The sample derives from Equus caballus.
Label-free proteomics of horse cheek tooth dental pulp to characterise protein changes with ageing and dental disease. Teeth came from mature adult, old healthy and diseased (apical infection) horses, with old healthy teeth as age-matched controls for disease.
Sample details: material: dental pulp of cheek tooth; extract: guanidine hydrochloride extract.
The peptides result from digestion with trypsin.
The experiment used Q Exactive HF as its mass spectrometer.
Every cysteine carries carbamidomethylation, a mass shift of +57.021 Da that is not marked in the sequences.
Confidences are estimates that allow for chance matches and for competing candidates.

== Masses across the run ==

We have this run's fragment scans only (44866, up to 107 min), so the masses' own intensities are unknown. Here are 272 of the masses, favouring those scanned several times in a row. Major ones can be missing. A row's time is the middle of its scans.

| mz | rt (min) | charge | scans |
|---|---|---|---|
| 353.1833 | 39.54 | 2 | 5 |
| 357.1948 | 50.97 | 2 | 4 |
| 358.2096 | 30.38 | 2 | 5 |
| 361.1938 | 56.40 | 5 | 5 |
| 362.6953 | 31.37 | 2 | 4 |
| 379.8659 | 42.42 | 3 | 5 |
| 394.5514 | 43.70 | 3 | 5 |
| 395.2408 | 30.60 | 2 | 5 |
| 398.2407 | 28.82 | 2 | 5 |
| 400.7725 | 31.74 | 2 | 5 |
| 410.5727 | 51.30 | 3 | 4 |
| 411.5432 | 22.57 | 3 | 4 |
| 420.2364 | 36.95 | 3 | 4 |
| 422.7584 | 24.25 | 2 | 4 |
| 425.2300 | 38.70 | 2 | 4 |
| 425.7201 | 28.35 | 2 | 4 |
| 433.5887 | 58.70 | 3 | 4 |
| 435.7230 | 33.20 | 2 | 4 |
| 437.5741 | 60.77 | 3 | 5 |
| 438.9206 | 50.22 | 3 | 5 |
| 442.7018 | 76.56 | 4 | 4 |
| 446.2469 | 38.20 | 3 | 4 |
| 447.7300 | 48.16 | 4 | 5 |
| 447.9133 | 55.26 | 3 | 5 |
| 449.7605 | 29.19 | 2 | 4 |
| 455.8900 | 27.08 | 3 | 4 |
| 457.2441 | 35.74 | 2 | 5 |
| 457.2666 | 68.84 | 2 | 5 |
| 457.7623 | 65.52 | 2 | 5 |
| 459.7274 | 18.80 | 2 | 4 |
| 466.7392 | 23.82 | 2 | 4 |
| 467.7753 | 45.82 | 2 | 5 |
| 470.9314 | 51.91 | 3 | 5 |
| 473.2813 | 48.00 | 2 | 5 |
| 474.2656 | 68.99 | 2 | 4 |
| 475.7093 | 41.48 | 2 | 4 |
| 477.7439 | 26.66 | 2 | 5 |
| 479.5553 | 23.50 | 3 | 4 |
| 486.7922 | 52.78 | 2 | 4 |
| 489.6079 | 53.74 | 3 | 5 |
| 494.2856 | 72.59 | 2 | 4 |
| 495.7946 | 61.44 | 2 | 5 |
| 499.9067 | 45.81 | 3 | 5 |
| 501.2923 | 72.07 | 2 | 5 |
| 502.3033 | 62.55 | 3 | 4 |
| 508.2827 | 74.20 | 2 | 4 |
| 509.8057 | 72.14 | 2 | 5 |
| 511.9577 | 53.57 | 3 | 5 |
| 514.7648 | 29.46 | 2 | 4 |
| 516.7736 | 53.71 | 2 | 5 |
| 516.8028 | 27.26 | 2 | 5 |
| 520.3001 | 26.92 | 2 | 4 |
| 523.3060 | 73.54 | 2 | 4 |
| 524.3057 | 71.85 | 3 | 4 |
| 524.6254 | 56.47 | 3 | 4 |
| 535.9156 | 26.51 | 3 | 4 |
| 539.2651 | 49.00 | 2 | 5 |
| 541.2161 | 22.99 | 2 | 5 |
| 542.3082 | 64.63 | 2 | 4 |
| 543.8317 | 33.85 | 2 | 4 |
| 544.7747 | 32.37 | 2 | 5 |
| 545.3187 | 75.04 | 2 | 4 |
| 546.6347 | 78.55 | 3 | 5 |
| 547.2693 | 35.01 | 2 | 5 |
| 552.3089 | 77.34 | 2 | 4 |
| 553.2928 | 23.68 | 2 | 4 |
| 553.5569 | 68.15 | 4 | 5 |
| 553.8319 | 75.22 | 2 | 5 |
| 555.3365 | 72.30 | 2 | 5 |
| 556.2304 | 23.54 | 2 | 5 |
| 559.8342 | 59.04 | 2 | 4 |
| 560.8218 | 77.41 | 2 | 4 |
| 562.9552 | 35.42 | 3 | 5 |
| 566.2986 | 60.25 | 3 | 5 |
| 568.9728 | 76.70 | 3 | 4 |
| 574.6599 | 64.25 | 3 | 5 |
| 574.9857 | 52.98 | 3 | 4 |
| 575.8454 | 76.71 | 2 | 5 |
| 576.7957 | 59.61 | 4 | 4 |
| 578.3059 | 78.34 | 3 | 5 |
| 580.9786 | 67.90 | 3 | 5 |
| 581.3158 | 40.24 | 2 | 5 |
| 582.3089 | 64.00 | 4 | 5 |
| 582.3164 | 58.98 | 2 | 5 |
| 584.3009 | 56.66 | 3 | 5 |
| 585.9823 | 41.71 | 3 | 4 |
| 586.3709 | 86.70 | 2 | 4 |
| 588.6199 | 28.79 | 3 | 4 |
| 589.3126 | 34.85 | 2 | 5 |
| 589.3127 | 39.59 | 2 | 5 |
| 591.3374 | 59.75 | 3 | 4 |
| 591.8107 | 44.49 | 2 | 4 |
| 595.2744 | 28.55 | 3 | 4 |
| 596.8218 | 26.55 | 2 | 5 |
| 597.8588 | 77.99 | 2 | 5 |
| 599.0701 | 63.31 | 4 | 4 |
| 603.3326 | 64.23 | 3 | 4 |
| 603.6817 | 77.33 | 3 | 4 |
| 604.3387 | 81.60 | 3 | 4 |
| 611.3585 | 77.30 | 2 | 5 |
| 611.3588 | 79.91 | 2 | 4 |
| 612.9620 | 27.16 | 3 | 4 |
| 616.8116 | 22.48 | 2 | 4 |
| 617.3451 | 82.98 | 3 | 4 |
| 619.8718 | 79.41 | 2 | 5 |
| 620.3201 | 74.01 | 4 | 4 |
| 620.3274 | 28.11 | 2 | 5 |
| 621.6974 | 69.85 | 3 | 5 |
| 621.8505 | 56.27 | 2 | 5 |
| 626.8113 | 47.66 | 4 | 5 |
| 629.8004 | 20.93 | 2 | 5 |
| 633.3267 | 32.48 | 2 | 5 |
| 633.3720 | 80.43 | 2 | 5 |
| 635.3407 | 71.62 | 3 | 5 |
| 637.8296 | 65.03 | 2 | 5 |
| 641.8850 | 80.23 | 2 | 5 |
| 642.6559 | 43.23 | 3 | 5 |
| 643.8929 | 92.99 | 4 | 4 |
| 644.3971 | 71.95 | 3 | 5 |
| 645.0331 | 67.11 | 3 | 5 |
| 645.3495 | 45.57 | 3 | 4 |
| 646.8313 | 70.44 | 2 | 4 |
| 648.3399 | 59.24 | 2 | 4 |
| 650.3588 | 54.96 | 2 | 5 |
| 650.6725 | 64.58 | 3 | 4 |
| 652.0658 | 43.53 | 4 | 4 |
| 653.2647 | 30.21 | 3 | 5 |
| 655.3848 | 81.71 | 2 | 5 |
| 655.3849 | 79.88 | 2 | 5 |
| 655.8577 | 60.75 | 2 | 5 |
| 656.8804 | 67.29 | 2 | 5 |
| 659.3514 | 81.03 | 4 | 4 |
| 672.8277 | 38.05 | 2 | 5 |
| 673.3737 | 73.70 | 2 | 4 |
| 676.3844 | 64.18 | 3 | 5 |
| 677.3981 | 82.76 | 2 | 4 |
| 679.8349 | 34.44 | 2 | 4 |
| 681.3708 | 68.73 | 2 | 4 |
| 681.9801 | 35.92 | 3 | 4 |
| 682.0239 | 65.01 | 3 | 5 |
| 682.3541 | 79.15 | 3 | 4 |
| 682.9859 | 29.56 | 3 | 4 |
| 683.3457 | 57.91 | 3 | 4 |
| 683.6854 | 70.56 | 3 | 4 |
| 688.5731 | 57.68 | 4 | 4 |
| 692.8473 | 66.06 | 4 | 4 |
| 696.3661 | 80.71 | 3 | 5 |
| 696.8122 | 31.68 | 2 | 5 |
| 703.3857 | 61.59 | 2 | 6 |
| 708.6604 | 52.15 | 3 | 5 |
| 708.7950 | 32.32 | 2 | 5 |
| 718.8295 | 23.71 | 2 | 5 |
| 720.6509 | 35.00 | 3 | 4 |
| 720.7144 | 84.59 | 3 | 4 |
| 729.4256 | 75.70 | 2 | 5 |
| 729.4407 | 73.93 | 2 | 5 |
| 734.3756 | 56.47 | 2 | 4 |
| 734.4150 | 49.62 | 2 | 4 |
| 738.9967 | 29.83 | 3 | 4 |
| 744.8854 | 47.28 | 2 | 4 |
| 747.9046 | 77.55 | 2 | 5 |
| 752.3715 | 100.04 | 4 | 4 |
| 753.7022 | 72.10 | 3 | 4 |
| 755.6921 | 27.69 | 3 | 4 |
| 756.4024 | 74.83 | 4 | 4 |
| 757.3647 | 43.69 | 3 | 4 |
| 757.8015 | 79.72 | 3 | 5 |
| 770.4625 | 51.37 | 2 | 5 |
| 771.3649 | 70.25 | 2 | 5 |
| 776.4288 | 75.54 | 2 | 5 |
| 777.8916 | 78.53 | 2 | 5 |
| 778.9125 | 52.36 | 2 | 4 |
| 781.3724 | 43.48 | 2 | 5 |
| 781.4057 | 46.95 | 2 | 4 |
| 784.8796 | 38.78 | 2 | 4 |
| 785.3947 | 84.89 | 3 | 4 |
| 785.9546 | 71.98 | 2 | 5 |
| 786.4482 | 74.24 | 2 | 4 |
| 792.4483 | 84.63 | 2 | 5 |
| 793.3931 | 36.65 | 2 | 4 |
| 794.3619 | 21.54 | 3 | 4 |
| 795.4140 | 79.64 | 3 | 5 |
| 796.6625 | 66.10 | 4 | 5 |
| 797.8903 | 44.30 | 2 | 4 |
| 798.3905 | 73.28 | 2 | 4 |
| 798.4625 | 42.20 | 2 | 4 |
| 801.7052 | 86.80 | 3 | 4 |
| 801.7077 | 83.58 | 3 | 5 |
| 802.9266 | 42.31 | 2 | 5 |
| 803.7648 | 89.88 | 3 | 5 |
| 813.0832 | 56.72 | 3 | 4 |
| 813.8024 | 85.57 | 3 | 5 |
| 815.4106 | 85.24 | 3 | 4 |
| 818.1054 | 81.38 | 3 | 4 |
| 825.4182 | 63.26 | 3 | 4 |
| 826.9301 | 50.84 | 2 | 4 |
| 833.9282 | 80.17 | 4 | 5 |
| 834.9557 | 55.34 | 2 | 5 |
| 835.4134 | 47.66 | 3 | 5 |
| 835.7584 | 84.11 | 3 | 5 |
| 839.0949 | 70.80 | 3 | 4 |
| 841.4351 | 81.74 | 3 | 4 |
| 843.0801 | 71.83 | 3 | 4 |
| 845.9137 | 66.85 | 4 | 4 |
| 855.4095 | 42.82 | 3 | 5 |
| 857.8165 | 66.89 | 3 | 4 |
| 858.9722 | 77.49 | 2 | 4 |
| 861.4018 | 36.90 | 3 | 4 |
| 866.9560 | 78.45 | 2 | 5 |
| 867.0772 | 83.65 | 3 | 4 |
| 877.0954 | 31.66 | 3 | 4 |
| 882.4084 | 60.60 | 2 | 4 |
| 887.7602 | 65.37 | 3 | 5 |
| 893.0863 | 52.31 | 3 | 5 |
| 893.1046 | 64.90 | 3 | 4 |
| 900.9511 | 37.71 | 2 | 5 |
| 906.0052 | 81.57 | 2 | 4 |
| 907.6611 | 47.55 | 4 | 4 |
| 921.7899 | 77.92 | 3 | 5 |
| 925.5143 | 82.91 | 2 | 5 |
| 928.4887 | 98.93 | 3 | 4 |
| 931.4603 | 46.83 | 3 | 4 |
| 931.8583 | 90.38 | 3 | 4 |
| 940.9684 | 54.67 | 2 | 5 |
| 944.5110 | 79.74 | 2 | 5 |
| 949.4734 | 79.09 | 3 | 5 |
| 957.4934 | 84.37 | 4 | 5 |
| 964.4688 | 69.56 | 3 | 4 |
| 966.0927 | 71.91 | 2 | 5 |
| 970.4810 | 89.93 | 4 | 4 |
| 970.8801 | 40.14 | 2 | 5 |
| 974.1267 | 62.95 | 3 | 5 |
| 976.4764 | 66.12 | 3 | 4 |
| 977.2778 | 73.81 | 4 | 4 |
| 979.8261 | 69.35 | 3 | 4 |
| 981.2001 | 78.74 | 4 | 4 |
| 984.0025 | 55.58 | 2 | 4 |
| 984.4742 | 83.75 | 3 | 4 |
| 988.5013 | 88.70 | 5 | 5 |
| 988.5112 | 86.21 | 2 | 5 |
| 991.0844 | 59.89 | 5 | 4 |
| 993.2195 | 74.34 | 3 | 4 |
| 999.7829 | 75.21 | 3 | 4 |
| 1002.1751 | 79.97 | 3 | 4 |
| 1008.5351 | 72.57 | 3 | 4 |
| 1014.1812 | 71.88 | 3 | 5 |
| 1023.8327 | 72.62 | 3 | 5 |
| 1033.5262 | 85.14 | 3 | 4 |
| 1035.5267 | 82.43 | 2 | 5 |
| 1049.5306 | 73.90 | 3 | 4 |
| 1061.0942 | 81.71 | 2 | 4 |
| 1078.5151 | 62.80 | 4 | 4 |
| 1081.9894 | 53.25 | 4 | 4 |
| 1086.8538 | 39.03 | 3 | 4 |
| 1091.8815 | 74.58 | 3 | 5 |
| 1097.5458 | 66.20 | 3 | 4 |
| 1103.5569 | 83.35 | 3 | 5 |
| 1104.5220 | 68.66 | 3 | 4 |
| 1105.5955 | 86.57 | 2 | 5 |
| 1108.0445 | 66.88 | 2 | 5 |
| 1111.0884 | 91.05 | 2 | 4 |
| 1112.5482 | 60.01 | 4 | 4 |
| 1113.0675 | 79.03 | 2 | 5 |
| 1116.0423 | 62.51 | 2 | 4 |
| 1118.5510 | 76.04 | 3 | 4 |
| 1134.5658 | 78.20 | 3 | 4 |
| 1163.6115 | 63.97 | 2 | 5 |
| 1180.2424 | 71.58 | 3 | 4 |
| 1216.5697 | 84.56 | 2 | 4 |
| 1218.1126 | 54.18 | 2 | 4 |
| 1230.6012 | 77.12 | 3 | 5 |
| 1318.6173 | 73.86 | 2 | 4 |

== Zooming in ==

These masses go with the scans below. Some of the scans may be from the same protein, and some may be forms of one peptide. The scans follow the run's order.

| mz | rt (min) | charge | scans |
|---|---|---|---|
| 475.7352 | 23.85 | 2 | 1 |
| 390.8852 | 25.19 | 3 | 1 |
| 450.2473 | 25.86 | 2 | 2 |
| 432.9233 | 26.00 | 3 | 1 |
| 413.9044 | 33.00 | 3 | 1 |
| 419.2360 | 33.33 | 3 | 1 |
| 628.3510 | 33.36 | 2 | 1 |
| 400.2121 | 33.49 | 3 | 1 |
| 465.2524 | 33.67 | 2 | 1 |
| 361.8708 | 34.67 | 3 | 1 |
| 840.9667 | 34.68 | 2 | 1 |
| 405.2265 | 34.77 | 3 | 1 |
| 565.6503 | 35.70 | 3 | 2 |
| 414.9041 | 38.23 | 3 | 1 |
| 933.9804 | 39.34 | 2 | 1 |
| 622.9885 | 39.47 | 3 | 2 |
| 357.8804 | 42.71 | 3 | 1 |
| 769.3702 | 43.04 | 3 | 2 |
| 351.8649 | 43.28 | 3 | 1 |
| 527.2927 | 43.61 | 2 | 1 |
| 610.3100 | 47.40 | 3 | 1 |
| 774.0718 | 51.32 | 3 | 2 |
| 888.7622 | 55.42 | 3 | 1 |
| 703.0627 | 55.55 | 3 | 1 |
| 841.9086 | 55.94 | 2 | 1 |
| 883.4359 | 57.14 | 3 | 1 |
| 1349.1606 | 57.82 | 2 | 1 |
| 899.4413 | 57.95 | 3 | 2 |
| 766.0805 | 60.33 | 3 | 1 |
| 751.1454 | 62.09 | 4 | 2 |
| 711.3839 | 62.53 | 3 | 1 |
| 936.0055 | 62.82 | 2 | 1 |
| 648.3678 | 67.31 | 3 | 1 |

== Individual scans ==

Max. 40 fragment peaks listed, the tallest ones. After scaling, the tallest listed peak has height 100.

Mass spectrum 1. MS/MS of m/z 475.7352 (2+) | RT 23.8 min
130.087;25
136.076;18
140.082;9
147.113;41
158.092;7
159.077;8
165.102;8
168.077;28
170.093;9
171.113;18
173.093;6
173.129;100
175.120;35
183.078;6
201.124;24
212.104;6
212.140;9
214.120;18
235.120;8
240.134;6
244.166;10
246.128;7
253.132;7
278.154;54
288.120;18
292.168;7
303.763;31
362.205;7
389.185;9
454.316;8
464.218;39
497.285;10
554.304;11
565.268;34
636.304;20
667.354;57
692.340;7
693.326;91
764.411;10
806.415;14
Match: GSLGATGEMK
Posterior probability: 99%
Peak assignments: y1-NH3 130.09 | y1 147.11 | b3-H2O 240.13 | y2 278.15 | internal-TGE 288.12 | y3-H2O 389.19 | y4 464.22 | y5 565.27 | y6 636.30 | y7 693.33 | y8 806.42

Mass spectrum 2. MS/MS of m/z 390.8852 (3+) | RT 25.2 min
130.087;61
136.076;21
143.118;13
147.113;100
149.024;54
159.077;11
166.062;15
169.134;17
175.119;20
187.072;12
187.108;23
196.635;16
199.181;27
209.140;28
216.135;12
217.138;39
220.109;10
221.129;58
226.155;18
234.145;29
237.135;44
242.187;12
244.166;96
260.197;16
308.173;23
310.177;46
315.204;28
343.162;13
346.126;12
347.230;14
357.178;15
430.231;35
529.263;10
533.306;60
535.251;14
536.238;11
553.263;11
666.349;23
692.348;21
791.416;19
Match: IKGEVDVDAPK
Posterior probability: 99%
Peak assignments: y1-NH3 130.09 | y1 147.11 | y2-H2O 226.16 | b2 242.19 | y2 244.17 | y3 315.20 | y4 430.23

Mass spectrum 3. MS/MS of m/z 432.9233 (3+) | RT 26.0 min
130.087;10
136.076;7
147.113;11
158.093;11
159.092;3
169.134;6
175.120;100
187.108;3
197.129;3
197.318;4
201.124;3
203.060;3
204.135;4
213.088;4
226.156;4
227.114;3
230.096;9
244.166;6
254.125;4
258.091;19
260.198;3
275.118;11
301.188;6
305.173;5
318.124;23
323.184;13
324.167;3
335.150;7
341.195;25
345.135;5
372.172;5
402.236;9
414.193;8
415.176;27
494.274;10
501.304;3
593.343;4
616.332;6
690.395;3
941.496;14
Match: VKKPDIDVTGPK
Posterior probability: 99%
Peak assignments: y1-NH3 130.09 | y1 147.11 | y2-H2O 226.16 | y2 244.17 | y3 301.19 | y4 402.24 | y5 501.30 | y6 616.33 | y9 941.50

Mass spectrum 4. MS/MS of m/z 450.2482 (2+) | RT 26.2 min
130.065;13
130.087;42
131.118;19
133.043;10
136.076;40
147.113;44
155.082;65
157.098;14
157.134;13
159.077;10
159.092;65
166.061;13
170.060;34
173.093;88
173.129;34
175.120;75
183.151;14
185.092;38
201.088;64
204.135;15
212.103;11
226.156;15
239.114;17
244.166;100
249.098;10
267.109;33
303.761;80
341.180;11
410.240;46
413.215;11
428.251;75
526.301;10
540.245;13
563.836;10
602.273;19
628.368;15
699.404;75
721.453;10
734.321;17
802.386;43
Match: AEASLPSPK
Posterior probability: 99%
Peak assignments: y1-NH3 130.09 | y1 147.11 | internal-PS-CO 157.10 | internal-AS 159.08 | a2 173.09 | internal-PS 185.09 | b2 201.09 | y2-H2O 226.16 | y2 244.17 | y4-H2O 410.24 | y4 428.25 | y6 628.37 | y7 699.40

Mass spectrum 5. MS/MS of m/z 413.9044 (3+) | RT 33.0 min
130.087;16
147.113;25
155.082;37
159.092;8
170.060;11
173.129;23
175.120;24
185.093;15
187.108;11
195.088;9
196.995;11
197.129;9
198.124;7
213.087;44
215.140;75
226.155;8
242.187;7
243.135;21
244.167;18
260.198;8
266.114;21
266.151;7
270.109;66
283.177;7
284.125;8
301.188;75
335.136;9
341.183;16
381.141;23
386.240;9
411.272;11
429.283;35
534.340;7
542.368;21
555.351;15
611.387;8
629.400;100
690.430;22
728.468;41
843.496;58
Match: LEGPDVSLKGPK
Posterior probability: 99%
Peak assignments: y1-NH3 130.09 | y1 147.11 | internal-GP 155.08 | internal-PD-CO 185.09 | internal-VS 187.11 | internal-PD 213.09 | a2 215.14 | y2-H2O 226.16 | internal-LK 242.19 | b2 243.14 | y2 244.17 | internal-EGP-H2O 266.11 | internal-GPD 270.11 | y3-H2O 283.18 | internal-EGP 284.13 | y3 301.19 | internal-SLKG 386.24 | y4-H2O 411.27 | y4 429.28 | y5 542.37 | y6-H2O 611.39 | y6 629.40 | y7 728.47 | y8 843.50

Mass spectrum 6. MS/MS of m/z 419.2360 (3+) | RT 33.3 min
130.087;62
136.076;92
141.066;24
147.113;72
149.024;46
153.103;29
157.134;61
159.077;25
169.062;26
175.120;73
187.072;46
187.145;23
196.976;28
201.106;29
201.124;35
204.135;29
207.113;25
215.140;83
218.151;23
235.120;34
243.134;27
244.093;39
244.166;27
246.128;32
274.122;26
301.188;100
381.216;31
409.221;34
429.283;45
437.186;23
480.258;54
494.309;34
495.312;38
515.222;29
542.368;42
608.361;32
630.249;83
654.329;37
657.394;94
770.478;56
Match: LEGGELDLKGPK
Posterior probability: 99%
Peak assignments: y1-NH3 130.09 | y1 147.11 | a2 215.14 | b2 243.13 | internal-EGG 244.09 | y2 244.17 | y3 301.19 | y4 429.28 | y5 542.37 | y6 657.39 | y7 770.48
Probable second peptide in the scan: RENDDFASFR [z=3] - y1 175.12 | y3 409.22 | y4 480.26 | b4 515.22 | b5 630.25

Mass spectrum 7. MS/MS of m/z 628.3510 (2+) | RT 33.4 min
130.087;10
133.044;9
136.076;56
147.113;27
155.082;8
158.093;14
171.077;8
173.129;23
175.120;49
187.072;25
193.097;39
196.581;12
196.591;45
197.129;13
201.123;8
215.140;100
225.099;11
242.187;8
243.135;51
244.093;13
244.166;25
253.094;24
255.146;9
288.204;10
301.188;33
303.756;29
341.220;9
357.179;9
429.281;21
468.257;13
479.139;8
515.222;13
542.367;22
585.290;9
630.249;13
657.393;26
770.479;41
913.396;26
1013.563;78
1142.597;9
Same neutral mass as scan 6, in a different charge state and at about the same time. Recurring here: scan 6's b2, y1, y2, y3, y4, y5, y6 and y7.
Match: LEGGELDLKGPK
Posterior probability: 99%
Peak assignments: y1-NH3 130.09 | y1 147.11 | internal-GP 155.08 | internal-EG 187.07 | a2 215.14 | internal-LK 242.19 | b2 243.14 | internal-EGG 244.09 | y2 244.17 | y3 301.19 | b4 357.18 | y4 429.28 | y5 542.37 | y6 657.39 | y7 770.48 | y10 1013.56 | y11 1142.60

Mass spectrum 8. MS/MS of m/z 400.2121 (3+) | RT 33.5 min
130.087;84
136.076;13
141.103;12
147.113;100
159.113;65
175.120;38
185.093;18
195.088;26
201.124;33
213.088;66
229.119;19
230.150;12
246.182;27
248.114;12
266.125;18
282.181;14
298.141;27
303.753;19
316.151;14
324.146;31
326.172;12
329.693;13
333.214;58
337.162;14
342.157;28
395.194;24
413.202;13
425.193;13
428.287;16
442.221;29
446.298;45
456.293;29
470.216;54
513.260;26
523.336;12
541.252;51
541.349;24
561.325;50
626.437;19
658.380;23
Match: GFHGAAPDISVK
Posterior probability: 99%
Peak assignments: y1-NH3 130.09 | y1 147.11 | internal-PD-CO 185.09 | internal-HG 195.09 | internal-IS 201.12 | internal-PD 213.09 | internal-DI 229.12 | y2 246.18 | internal-HGA 266.13 | internal-DIS-H2O 298.14 | internal-DIS 316.15 | b3-H2O 324.15 | internal-PDI 326.17 | y6++ 329.69 | y3 333.21 | internal-HGAA 337.16 | b3 342.16 | internal-PDIS 413.20 | y4-H2O 428.29 | a5 442.22 | y4 446.30 | b5 470.22 | a6 513.26 | b6 541.25 | y5 561.33 | y6 658.38

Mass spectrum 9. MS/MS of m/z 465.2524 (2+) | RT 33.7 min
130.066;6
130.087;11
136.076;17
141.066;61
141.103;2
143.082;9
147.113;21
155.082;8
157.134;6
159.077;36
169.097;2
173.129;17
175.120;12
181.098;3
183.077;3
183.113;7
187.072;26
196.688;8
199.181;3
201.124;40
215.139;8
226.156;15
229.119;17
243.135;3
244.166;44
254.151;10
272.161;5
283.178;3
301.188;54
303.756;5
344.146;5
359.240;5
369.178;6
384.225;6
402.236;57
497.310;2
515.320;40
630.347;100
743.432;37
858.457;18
Match: ADIDITGPK
Posterior probability: 98%
Peak assignments: y1-NH3 130.09 | y1 147.11 | internal-GP 155.08 | a2 159.08 | b2 187.07 | internal-DI-CO 201.12 | internal-IT 215.14 | y2-H2O 226.16 | internal-DI 229.12 | y2 244.17 | a3 272.16 | y3-H2O 283.18 | y3 301.19 | internal-DID 344.15 | y4-H2O 384.23 | y4 402.24 | y5-H2O 497.31 | y5 515.32 | y6 630.35 | y7 743.43 | y8 858.46

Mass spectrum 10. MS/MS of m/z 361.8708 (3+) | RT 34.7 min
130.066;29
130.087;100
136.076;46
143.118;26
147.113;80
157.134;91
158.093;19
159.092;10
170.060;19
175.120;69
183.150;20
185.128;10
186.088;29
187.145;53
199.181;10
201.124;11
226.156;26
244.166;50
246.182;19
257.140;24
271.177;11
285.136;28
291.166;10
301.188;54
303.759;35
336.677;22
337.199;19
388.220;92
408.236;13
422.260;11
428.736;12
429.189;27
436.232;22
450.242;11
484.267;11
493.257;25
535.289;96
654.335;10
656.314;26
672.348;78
Match: LAGGLHFSGPK
Posterior probability: 99%
Peak assignments: y1-NH3 130.09 | y1 147.11 | a2 157.13 | b2 185.13 | internal-AGG 186.09 | y2-H2O 226.16 | y2 244.17 | internal-HF-CO 257.14 | internal-HF 285.14 | y3 301.19 | y6++ 336.68 | y4 388.22 | internal-HFSG 429.19 | y9++ 450.24 | y5 535.29 | y6-H2O 654.34 | y6 672.35

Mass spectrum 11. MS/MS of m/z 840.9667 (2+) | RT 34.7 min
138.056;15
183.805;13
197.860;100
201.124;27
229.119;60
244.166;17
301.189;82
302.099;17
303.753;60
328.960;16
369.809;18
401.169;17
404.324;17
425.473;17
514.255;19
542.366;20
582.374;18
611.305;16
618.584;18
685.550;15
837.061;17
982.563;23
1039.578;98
Match: VEGDLKGPEVDLKGPK
Posterior probability: 50%
Could also be: VEGDLKGPEVDIKGPK (50%)
Peak assignments for the leading candidate: a2 201.12 | b2 229.12 | y2 244.17 | y3 301.19 | internal-EGD 302.10 | b4 401.17 | b5 514.26 | y5 542.37 | y9 982.56 | y10 1039.58

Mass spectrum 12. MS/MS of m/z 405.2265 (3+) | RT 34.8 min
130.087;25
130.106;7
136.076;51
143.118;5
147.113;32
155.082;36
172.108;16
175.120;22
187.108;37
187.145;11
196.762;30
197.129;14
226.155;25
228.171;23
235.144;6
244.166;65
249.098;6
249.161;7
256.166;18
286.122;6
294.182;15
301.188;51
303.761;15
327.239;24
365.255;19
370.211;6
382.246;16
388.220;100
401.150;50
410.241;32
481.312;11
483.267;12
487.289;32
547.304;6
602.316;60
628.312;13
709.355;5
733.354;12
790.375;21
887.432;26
Match: VKVPGMDVSGPK
Posterior probability: 99%
Peak assignments: y1-NH3 130.09 | y1 147.11 | internal-PG 155.08 | internal-VS 187.11 | internal-VP 197.13 | y2-H2O 226.16 | b2 228.17 | y5-H2O++ 235.14 | y2 244.17 | internal-PGM 286.12 | y3 301.19 | b3 327.24 | y4-H2O 370.21 | internal-KVPG 382.25 | y4 388.22 | internal-PGMD 401.15 | b5 481.31 | y5 487.29 | y6 602.32 | y7 733.35 | y8 790.38 | y9 887.43

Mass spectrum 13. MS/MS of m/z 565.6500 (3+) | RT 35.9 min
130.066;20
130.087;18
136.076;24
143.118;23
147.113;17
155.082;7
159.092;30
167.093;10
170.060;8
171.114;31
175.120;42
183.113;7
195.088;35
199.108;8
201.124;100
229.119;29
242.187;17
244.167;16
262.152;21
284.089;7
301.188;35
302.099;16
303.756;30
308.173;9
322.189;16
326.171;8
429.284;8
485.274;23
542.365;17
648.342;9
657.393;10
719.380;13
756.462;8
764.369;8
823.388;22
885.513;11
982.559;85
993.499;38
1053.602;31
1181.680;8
Match: VEGDLKAPEVDLKGPK
Posterior probability: 50%
Could also be: VEGDLKAPEVDIKGPK (50%)
Peak assignments for the leading candidate: y1-NH3 130.09 | y1 147.11 | internal-GP 155.08 | a2 201.12 | b2 229.12 | internal-LK 242.19 | y2 244.17 | internal-EGD-H2O 284.09 | y3 301.19 | internal-EGD 302.10 | internal-PEV 326.17 | y4 429.28 | y5 542.37 | y6 657.39 | y7 756.46 | y8 885.51 | y9 982.56 | y10 1053.60 | y11 1181.68

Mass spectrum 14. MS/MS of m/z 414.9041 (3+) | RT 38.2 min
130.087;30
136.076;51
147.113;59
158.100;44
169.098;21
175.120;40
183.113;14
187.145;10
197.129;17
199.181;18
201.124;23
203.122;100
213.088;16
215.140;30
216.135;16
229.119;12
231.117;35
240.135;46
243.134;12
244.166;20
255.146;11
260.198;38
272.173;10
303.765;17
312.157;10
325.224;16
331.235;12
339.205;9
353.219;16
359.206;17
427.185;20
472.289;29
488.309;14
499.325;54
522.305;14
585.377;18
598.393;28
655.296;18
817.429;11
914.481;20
Match: ISKPDVDLDLK
Posterior probability: 99%
Peak assignments: y1-NH3 130.09 | y1 147.11 | b2-H2O 183.11 | b2 201.12 | y2 260.20 | internal-PDV 312.16 | internal-PDVD 427.19 | y4 488.31 | internal-PDVDLD 655.30 | y7 817.43 | y8 914.48

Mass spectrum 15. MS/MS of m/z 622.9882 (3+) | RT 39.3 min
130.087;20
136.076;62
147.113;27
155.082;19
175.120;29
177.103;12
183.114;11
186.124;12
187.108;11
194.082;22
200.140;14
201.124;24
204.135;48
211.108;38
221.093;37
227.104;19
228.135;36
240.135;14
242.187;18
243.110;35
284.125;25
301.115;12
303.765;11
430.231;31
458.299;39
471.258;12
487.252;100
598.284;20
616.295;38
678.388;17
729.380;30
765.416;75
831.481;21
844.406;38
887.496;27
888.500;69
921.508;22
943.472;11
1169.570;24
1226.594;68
Match: VQGDLKGPEVDIEGPEGK
Posterior probability: 99%
Peak assignments: y1-NH3 130.09 | y1 147.11 | internal-GP 155.08 | y2-H2O 186.12 | y2-NH3 187.11 | a2 200.14 | y2 204.14 | b2-NH3 211.11 | internal-PE 227.10 | b2 228.14 | internal-LK 242.19 | internal-GPE 284.13 | internal-QGD 301.12 | y4 430.23 | y5 487.25 | y6-H2O 598.28 | y6 616.30 | y7 729.38 | y8 844.41 | y9 943.47 | y11 1169.57 | y12 1226.59

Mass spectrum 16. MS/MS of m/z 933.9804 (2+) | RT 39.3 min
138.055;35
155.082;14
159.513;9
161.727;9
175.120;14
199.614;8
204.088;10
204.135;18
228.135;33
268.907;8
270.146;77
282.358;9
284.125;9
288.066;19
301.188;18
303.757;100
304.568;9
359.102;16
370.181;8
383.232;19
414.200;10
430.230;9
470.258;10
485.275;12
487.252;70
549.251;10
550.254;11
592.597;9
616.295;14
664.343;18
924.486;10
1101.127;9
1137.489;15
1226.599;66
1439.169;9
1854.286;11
The same neutral mass as scan 15, in a different charge state and at about the same time. Shared peaks include that scan's b2, y2, y4, y5, y6 and y12.
Match: VQGDLKGPEVDIEGPEGK
Posterior probability: 90%
Peak assignments: y2 204.14 | b2 228.14 | internal-GPE 284.13 | internal-QGDL 414.20 | y4 430.23 | y5 487.25 | y6 616.30 | b9 924.49 | y12 1226.60

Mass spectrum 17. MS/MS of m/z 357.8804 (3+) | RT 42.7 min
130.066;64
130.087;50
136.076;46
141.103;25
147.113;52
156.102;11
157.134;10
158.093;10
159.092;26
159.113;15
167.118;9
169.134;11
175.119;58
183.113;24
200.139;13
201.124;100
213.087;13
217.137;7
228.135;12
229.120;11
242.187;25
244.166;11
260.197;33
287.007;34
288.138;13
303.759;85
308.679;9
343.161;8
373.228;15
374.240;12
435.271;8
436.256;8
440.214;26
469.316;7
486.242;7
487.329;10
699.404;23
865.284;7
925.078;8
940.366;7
Match: LKMPDLNIK
Posterior probability: 99%
Peak assignments: y1-NH3 130.09 | y1 147.11 | b2 242.19 | y4++ 244.17 | y2 260.20 | internal-DLN 343.16 | b3 373.23 | y3 374.24 | internal-PDLN 440.21 | y4-H2O 469.32 | y4 487.33 | y6 699.40

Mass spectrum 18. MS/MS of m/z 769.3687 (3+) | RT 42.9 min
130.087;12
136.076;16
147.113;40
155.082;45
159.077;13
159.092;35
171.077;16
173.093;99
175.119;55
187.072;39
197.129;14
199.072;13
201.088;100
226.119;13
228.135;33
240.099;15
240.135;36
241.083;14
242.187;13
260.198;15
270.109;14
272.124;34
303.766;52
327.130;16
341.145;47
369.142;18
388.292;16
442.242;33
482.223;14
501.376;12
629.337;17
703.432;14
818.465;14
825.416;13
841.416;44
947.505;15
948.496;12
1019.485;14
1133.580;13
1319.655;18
Match: AEASVQSGAGEGEWEDSDIKLK
Posterior probability: 99%
Peak assignments: y1-NH3 130.09 | y1 147.11 | internal-AS 159.08 | immonium W 159.09 | a2 173.09 | internal-GE 187.07 | b2 201.09 | internal-VQ 228.14 | y2-H2O 242.19 | y2 260.20 | b3 272.12 | b4-H2O 341.15 | y3 388.29 | y4 501.38 | y6 703.43 | y7 818.47 | y8 947.51 | y9 1133.58 | y11 1319.66

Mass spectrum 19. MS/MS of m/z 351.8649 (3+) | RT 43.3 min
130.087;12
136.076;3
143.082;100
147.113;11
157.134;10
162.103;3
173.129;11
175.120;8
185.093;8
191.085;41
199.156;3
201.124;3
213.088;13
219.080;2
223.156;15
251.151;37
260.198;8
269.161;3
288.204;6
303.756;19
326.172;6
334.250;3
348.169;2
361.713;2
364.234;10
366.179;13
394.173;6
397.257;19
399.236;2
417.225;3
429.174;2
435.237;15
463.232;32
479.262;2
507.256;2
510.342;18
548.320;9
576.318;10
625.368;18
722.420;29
Match: ISMPDIHLK
Posterior probability: 99%
Peak assignments: y1-NH3 130.09 | y1 147.11 | a2 173.13 | b2 201.12 | y2 260.20 | internal-PDI 326.17 | y6++ 361.71 | internal-IHL 364.23 | internal-DIH 366.18 | y3 397.26 | internal-PDIH 463.23 | internal-DIHL 479.26 | y4 510.34 | internal-PDIHL 576.32 | y5 625.37 | y6 722.42

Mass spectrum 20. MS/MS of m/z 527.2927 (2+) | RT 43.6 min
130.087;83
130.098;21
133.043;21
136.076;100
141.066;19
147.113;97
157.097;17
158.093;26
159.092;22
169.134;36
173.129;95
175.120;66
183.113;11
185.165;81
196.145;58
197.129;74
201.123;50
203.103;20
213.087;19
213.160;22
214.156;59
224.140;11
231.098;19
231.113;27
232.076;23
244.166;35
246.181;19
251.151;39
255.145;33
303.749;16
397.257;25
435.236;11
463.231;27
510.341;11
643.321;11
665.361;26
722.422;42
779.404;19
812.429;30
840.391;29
The same neutral mass as scan 19, in a different charge state and at about the same time. Shared peaks include scan 19's b2, y1, y3, y4 and y6.
Match: ISMPDIHLK
Posterior probability: 99%
Peak assignments: y1-NH3 130.09 | y1 147.11 | a2 173.13 | b2-H2O 183.11 | b2 201.12 | y3 397.26 | internal-PDIH 463.23 | y4 510.34 | y6 722.42

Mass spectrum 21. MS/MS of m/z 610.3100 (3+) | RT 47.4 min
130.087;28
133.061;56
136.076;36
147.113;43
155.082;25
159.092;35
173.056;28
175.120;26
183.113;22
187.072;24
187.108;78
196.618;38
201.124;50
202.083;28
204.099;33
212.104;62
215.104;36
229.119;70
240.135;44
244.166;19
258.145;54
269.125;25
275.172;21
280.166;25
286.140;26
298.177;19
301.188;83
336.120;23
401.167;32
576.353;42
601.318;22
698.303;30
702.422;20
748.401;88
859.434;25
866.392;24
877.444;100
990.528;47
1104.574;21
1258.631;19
Match: GDLDVAGPNLEGDFKGPK
Posterior probability: 99%
Peak assignments: y1-NH3 130.09 | y1 147.11 | internal-GP 155.08 | b2 173.06 | internal-EG 187.07 | internal-DV-CO 187.11 | internal-DL-CO 201.12 | internal-PN 212.10 | internal-DV 215.10 | internal-DL 229.12 | y2 244.17 | a3 258.15 | internal-GPN 269.13 | y5-NH3++ 280.17 | b3 286.14 | y3 301.19 | b4 401.17 | y5 576.35 | y11++ 601.32 | y7 748.40 | y8-H2O 859.43 | y8 877.44 | y9 990.53 | y10 1104.57

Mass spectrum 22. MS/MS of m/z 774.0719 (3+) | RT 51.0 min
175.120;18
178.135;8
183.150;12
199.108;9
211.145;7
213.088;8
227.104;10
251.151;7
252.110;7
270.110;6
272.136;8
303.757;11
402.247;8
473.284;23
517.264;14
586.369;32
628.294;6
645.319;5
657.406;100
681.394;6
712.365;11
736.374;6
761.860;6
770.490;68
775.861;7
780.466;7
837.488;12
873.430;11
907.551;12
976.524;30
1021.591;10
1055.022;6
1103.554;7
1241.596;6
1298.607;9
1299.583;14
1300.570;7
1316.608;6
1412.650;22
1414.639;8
Match: IKGDVPAVGLEGPDVDLQGPESK
Posterior probability: 90%
Peak assignments: b4-NH3++ 199.11 | y5 517.26 | y6-NH3 628.29 | y6 645.32 | b7 681.39 | y22+++ 736.37 | y15-H2O++ 761.86 | b8 780.47 | b9 837.49 | y8 873.43 | y12 1241.60
Probable second peptide in the scan: LPESERLPCSENHLALALNR [z=3] - y1 175.12 | b2 211.15 | y3 402.25 | y4 473.28 | y5 586.37 | y6 657.41 | b6 712.37 | y7 770.49 | y8 907.55 | y9 1021.59 | b11 1298.61 | b12 1412.65

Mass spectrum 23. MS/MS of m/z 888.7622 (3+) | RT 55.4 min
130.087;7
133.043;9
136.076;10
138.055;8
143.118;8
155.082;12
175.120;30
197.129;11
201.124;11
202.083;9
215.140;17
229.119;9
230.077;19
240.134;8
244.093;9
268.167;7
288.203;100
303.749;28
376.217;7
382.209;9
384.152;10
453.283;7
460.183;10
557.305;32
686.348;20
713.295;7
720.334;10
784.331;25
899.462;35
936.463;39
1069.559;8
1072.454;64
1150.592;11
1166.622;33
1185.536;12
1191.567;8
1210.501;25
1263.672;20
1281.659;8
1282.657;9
Match: M(+15.99)EGEIHAPDVDISSPGINVEGPDIR isolated at M+1
Posterior probability: 85%
Peak assignments: internal-PG 155.08 | y1 175.12 | internal-IS 201.12 | internal-DI 229.12 | internal-PGI 268.17 | y2 288.20 | internal-PGIN 382.21 | y5 557.31 | y6 686.35 | b6 713.30 | b7-CH4SO 720.33 | b7 784.33 | y8 899.46 | y10 1069.56 | y11 1166.62 | b11 1210.50

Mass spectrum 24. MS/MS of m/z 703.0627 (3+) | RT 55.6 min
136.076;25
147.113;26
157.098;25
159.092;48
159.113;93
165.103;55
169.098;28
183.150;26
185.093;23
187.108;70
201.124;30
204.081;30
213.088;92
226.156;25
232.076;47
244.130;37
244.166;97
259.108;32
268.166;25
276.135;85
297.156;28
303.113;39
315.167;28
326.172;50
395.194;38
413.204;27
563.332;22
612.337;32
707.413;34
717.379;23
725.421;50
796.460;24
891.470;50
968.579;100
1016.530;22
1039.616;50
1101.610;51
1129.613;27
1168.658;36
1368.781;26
Match: VSVGAPDLSLEAPEGSIKLPK
Posterior probability: 90%
Peak assignments: y1 147.11 | a2 159.11 | b2-H2O 169.10 | b2 187.11 | y2-H2O 226.16 | internal-SVG 244.13 | y2 244.17 | b3-H2O 268.17 | internal-SVGA 315.17 | internal-PDL 326.17 | internal-PDLS 413.20 | internal-PEGSIK 612.34 | y9 968.58 | y10 1039.62 | y11 1168.66 | y13 1368.78
Probable second peptide in the scan: CAAPLGGVDFQLR [z=2] - b2 232.08 | b3 303.11 | y4 563.33 | y8 891.47 | y10 1101.61

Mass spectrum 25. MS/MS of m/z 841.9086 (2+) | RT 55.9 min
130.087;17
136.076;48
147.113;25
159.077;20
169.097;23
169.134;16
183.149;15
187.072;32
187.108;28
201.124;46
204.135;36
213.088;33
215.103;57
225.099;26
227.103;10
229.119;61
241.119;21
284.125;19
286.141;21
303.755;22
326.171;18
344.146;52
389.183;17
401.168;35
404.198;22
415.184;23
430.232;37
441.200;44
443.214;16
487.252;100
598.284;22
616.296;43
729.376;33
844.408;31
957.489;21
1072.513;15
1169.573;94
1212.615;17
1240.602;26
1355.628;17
Match: VDIDAPDLDIEGPEGK
Posterior probability: 90%
Peak assignments: y1-NH3 130.09 | y1 147.11 | internal-DA-CO 159.08 | internal-AP 169.10 | internal-DA 187.07 | a2 187.11 | internal-DI-CO 201.12 | y2 204.14 | internal-PD 213.09 | b2 215.10 | internal-PE 227.10 | internal-DI 229.12 | internal-DAP 284.13 | internal-PDL 326.17 | internal-DID 344.15 | internal-DIDA 415.18 | y4 430.23 | internal-PDLD 441.20 | b4 443.21 | y5 487.25 | y6-H2O 598.28 | y6 616.30 | y7 729.38 | y8 844.41 | y9 957.49 | y10 1072.51 | y11 1169.57 | y12 1240.60 | y13 1355.63

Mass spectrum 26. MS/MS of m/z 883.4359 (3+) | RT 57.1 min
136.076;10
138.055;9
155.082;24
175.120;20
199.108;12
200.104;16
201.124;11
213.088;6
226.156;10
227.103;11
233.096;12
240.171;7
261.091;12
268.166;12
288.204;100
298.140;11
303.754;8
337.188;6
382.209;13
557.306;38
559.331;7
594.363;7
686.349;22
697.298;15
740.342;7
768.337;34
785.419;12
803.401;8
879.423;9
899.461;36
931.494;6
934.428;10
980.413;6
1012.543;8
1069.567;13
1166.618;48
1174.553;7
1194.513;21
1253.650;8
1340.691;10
Match: MEGEIHAPDVDISSPGINVEGPDIR isolated at M+1
Posterior probability: 99%
Peak assignments: internal-PG 155.08 | y1 175.12 | internal-IS 201.12 | internal-PD 213.09 | a2 233.10 | b2 261.09 | internal-PGI 268.17 | y2 288.20 | internal-PGIN 382.21 | y5 557.31 | y6 686.35 | b6 697.30 | a7 740.34 | b7 768.34 | y7 785.42 | y8 899.46 | b9 980.41 | y9 1012.54 | y10 1069.57 | y11 1166.62 | b11 1194.51 | y12 1253.65 | y13 1340.69

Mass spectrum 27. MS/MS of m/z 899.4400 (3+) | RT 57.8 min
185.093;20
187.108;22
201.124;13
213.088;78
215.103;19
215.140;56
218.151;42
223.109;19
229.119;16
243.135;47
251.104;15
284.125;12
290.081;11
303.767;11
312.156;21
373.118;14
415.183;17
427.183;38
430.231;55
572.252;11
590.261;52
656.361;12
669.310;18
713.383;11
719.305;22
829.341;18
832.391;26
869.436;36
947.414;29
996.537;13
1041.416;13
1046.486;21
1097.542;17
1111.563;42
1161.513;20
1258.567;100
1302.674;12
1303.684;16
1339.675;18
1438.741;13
Match: LEGDLKGPSVDVEVPDVDLECPDAK
Posterior probability: 99%
Peak assignments: internal-PS 185.09 | internal-SV 187.11 | y2-NH3 201.12 | internal-PD 213.09 | internal-VD 215.10 | a2 215.14 | y2 218.15 | internal-DL 229.12 | b2 243.14 | internal-PDA 284.13 | internal-EC 290.08 | internal-VPD 312.16 | internal-CPD 373.12 | b4 415.18 | internal-PDVD 427.18 | y4 430.23 | y5-H2O 572.25 | y5 590.26 | b6 656.36 | internal-PDVDLE 669.31 | b7 713.38 | y6 719.31 | y7 832.39 | y8 947.41 | b10 996.54 | y9 1046.49 | b11 1111.56 | y10 1161.51 | y11 1258.57 | b13 1339.68 | b14 1438.74

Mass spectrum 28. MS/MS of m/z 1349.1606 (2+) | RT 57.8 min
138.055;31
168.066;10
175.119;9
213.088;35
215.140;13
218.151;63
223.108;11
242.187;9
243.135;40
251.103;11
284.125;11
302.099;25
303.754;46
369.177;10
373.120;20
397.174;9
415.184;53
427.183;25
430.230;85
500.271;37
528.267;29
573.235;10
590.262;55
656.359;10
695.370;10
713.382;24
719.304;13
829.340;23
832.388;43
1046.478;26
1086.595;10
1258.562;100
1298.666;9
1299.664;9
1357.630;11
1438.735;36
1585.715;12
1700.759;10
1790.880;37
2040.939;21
Match: LEGDLKGPSVDVEVPDVDLECPDAK isolated at M+1
Posterior probability: 99%
Peak assignments: internal-PD 213.09 | a2 215.14 | y2 218.15 | internal-LK 242.19 | b2 243.14 | internal-PDA 284.13 | internal-EGD 302.10 | internal-CPD 373.12 | b4-H2O 397.17 | b4 415.18 | internal-PDVD 427.18 | y4 430.23 | a5 500.27 | b5 528.27 | y5-NH3 573.24 | y5 590.26 | b6 656.36 | b7-H2O 695.37 | b7 713.38 | y6 719.30 | y7 832.39 | y9 1046.48 | y11 1258.56 | y12 1357.63 | b14 1438.74 | y14 1585.72 | y15 1700.76 | y19 2040.94

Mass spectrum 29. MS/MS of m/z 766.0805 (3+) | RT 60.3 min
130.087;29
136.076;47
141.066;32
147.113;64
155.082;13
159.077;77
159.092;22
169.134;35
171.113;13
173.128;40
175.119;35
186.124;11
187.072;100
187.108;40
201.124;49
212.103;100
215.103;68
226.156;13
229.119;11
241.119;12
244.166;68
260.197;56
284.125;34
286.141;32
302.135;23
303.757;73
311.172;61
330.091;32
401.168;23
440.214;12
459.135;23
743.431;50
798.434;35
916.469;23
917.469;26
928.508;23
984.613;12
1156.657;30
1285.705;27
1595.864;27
Match: GEVDVSLPNVEGDLKGPTLDIK isolated at M+1
Posterior probability: 90%
Peak assignments: y1-NH3 130.09 | y1 147.11 | a2 159.08 | b2 187.07 | y2 260.20 | internal-DVS-H2O 284.13 | b3 286.14 | internal-DVS 302.14 | internal-PNV 311.17 | b4 401.17 | internal-PNVE 440.21 | y7 743.43 | y15++ 798.43 | y9 984.61 | y11 1156.66 | y12 1285.71 | y15 1595.86

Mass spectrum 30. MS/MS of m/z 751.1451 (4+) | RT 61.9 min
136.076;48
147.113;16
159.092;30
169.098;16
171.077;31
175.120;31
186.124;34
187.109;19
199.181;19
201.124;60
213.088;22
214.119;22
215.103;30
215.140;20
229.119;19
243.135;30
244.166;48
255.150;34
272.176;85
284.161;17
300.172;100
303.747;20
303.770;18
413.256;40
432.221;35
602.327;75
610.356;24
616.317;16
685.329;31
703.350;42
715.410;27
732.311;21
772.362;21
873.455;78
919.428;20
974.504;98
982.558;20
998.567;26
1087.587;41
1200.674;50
Match: VDLEAPSLGVHMESPDLNIEGPDVKIPK isolated at M+2
Posterior probability: 60%
Peak assignments: y1 147.11 | a2 187.11 | b2 215.10 | y2 244.17 | b12-H2O++ 616.32 | y9 982.56

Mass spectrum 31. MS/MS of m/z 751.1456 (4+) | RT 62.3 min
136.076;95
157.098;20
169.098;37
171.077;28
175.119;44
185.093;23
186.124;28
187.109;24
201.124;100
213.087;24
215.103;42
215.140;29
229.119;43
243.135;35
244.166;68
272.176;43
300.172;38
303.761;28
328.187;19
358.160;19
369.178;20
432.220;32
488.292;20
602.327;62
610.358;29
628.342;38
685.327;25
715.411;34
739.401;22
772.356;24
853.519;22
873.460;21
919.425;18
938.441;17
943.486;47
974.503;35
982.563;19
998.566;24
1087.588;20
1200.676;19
Match: VDLEAPSLGVHMESPDLNIEGPDVKIPK isolated at M+2
Posterior probability: 60%
Peak assignments: a2 187.11 | b2 215.10 | y2 244.17 | b3 328.19 | y8 853.52 | y9 982.56

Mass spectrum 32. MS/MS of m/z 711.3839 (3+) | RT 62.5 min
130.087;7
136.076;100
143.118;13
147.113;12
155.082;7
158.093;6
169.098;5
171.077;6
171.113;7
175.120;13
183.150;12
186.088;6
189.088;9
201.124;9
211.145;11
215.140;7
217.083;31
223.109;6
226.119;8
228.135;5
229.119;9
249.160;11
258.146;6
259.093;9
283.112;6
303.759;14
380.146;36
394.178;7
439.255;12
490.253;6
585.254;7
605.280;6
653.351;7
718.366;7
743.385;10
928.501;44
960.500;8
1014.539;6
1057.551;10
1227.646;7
Match: MKLPQFGISAPGSDLDINVK isolated at M+2
Posterior probability: 60%
Could also be: VASYQELLGGVFYQSVSRK isolated at M+1 (5%)
Peak assignments for the leading candidate: y1-NH3 130.09 | y1 147.11 | y9 960.50 | y10 1057.55 | b12 1227.65

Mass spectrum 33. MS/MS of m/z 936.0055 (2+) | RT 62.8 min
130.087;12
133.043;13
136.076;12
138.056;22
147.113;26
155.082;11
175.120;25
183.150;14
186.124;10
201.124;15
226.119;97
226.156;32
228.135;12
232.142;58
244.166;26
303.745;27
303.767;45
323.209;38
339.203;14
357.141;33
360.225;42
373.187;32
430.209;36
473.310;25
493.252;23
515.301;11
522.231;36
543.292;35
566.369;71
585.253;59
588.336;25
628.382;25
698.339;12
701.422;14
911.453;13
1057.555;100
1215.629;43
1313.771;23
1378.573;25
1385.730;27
Match: LPQFGISAPGSDLDINVK
Posterior probability: 99%
Peak assignments: y1-NH3 130.09 | y1 147.11 | a2 183.15 | internal-APG 226.12 | b3 339.20 | internal-PGSD 357.14 | y3 360.23 | internal-PQF 373.19 | internal-PQFG 430.21 | y4 473.31 | a5 515.30 | b5 543.29 | internal-PGSDLD 585.25 | y5 588.34 | y6 701.42 | y10 1057.56 | y12 1215.63 | y14 1385.73

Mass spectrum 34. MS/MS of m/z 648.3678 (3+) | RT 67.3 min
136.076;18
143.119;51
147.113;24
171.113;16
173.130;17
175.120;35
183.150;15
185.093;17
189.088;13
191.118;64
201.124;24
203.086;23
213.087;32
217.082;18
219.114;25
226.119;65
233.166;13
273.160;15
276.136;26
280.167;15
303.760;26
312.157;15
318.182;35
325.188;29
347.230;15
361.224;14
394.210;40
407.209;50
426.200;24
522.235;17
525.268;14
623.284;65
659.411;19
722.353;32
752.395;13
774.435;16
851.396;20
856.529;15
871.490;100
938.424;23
Match: AFGISAPQVSIPDVNVSLK isolated at M+1
Posterior probability: 85%
Peak assignments: y1 147.11 | a2 191.12 | b2 219.11 | b3 276.14 | internal-PDV 312.16 | internal-FGI 318.18 | internal-PQV 325.19 | y3 347.23 | internal-PDVN 426.20 | internal-PDVNV 525.27 | y6 659.41 | y7 774.44 | y8 871.49

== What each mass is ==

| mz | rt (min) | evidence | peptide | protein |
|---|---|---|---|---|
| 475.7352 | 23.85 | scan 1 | GSLGATGEMK | AHNAK |
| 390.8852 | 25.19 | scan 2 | IKGEVDVDAPK | AHNAK |
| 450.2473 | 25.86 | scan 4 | AEASLPSPK | AHNAK |
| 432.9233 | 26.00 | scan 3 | VKKPDIDVTGPK | AHNAK |
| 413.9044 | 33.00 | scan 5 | LEGPDVSLKGPK | AHNAK |
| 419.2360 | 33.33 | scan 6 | LEGGELDLKGPK | AHNAK |
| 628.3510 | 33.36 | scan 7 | LEGGELDLKGPK | AHNAK |
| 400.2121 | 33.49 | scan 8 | GFHGAAPDISVK | AHNAK |
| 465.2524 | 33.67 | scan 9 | ADIDITGPK | AHNAK |
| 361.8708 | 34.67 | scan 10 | LAGGLHFSGPK | AHNAK |
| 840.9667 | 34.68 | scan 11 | VEGDLKGPEVDLKGPK (I or L uncertain) | AHNAK |
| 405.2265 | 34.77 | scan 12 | VKVPGMDVSGPK | AHNAK |
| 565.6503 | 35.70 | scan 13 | VEGDLKAPEVDLKGPK (I or L uncertain) | AHNAK |
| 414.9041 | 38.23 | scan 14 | ISKPDVDLDLK | AHNAK |
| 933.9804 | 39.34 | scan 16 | VQGDLKGPEVDIEGPEGK | AHNAK |
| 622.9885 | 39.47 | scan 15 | VQGDLKGPEVDIEGPEGK | AHNAK |
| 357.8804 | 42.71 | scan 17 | LKMPDLNIK | AHNAK |
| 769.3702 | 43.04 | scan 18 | AEASVQSGAGEGEWEDSDIKLK | AHNAK |
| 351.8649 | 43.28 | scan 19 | ISMPDIHLK | AHNAK |
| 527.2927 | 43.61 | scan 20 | ISMPDIHLK | AHNAK |
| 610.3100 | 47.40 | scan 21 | GDLDVAGPNLEGDFKGPK | AHNAK |
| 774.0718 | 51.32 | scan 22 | IKGDVPAVGLEGPDVDLQGPESK | AHNAK |
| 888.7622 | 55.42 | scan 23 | M(+15.99)EGEIHAPDVDISSPGINVEGPDIR isolated at M+1 | AHNAK |
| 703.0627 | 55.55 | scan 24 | VSVGAPDLSLEAPEGSIKLPK | AHNAK |
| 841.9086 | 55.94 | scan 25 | VDIDAPDLDIEGPEGK | AHNAK |
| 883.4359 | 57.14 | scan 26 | MEGEIHAPDVDISSPGINVEGPDIR isolated at M+1 | AHNAK |
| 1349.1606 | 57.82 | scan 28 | LEGDLKGPSVDVEVPDVDLECPDAK isolated at M+1 | AHNAK |
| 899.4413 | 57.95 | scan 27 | LEGDLKGPSVDVEVPDVDLECPDAK | AHNAK |
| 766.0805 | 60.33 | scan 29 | GEVDVSLPNVEGDLKGPTLDIK isolated at M+1 | AHNAK |
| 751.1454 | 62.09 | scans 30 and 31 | VDLEAPSLGVHMESPDLNIEGPDVKIPK isolated at M+2 (uncertain) | AHNAK, if the peptide is right |
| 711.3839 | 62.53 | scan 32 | MKLPQFGISAPGSDLDINVK isolated at M+2 (uncertain) | AHNAK, if the peptide is right |
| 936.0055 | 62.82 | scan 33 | LPQFGISAPGSDLDINVK | AHNAK |
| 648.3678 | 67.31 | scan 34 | AFGISAPQVSIPDVNVSLK isolated at M+1 | AHNAK |

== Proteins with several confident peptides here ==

- Scans 1, 2, 3, 4, 5, 6, 7, 8, 9, 10, 11, 12, 13, 14, 15, 16, 17, 18, 19, 20, 21, 22, 23, 24, 25, 26, 27, 28, 29, 33 and 34: 26 peptides of AHNAK nucleoprotein (AHNAK, A0A3Q2HJF2). These scans cover residues 1748-1763, 1878-1902, 1920-1928, 2264-2272, 2394-2404, 2721-2736, 2849-2864, 3224-3245, 3362-3373, 3420-3437, 3520-3528, 4473-4490, 4838-4848, 4926-4937, 5095-5128, 5134-5145, 5175-5193, 5197-5219, 5262-5273, 5374-5394, 5397-5414, 5462-5471, 5528-5539, 5608-5618 and 5682-5703 of its 5885 residues. Scans 30, 31 and 32 may belong here too.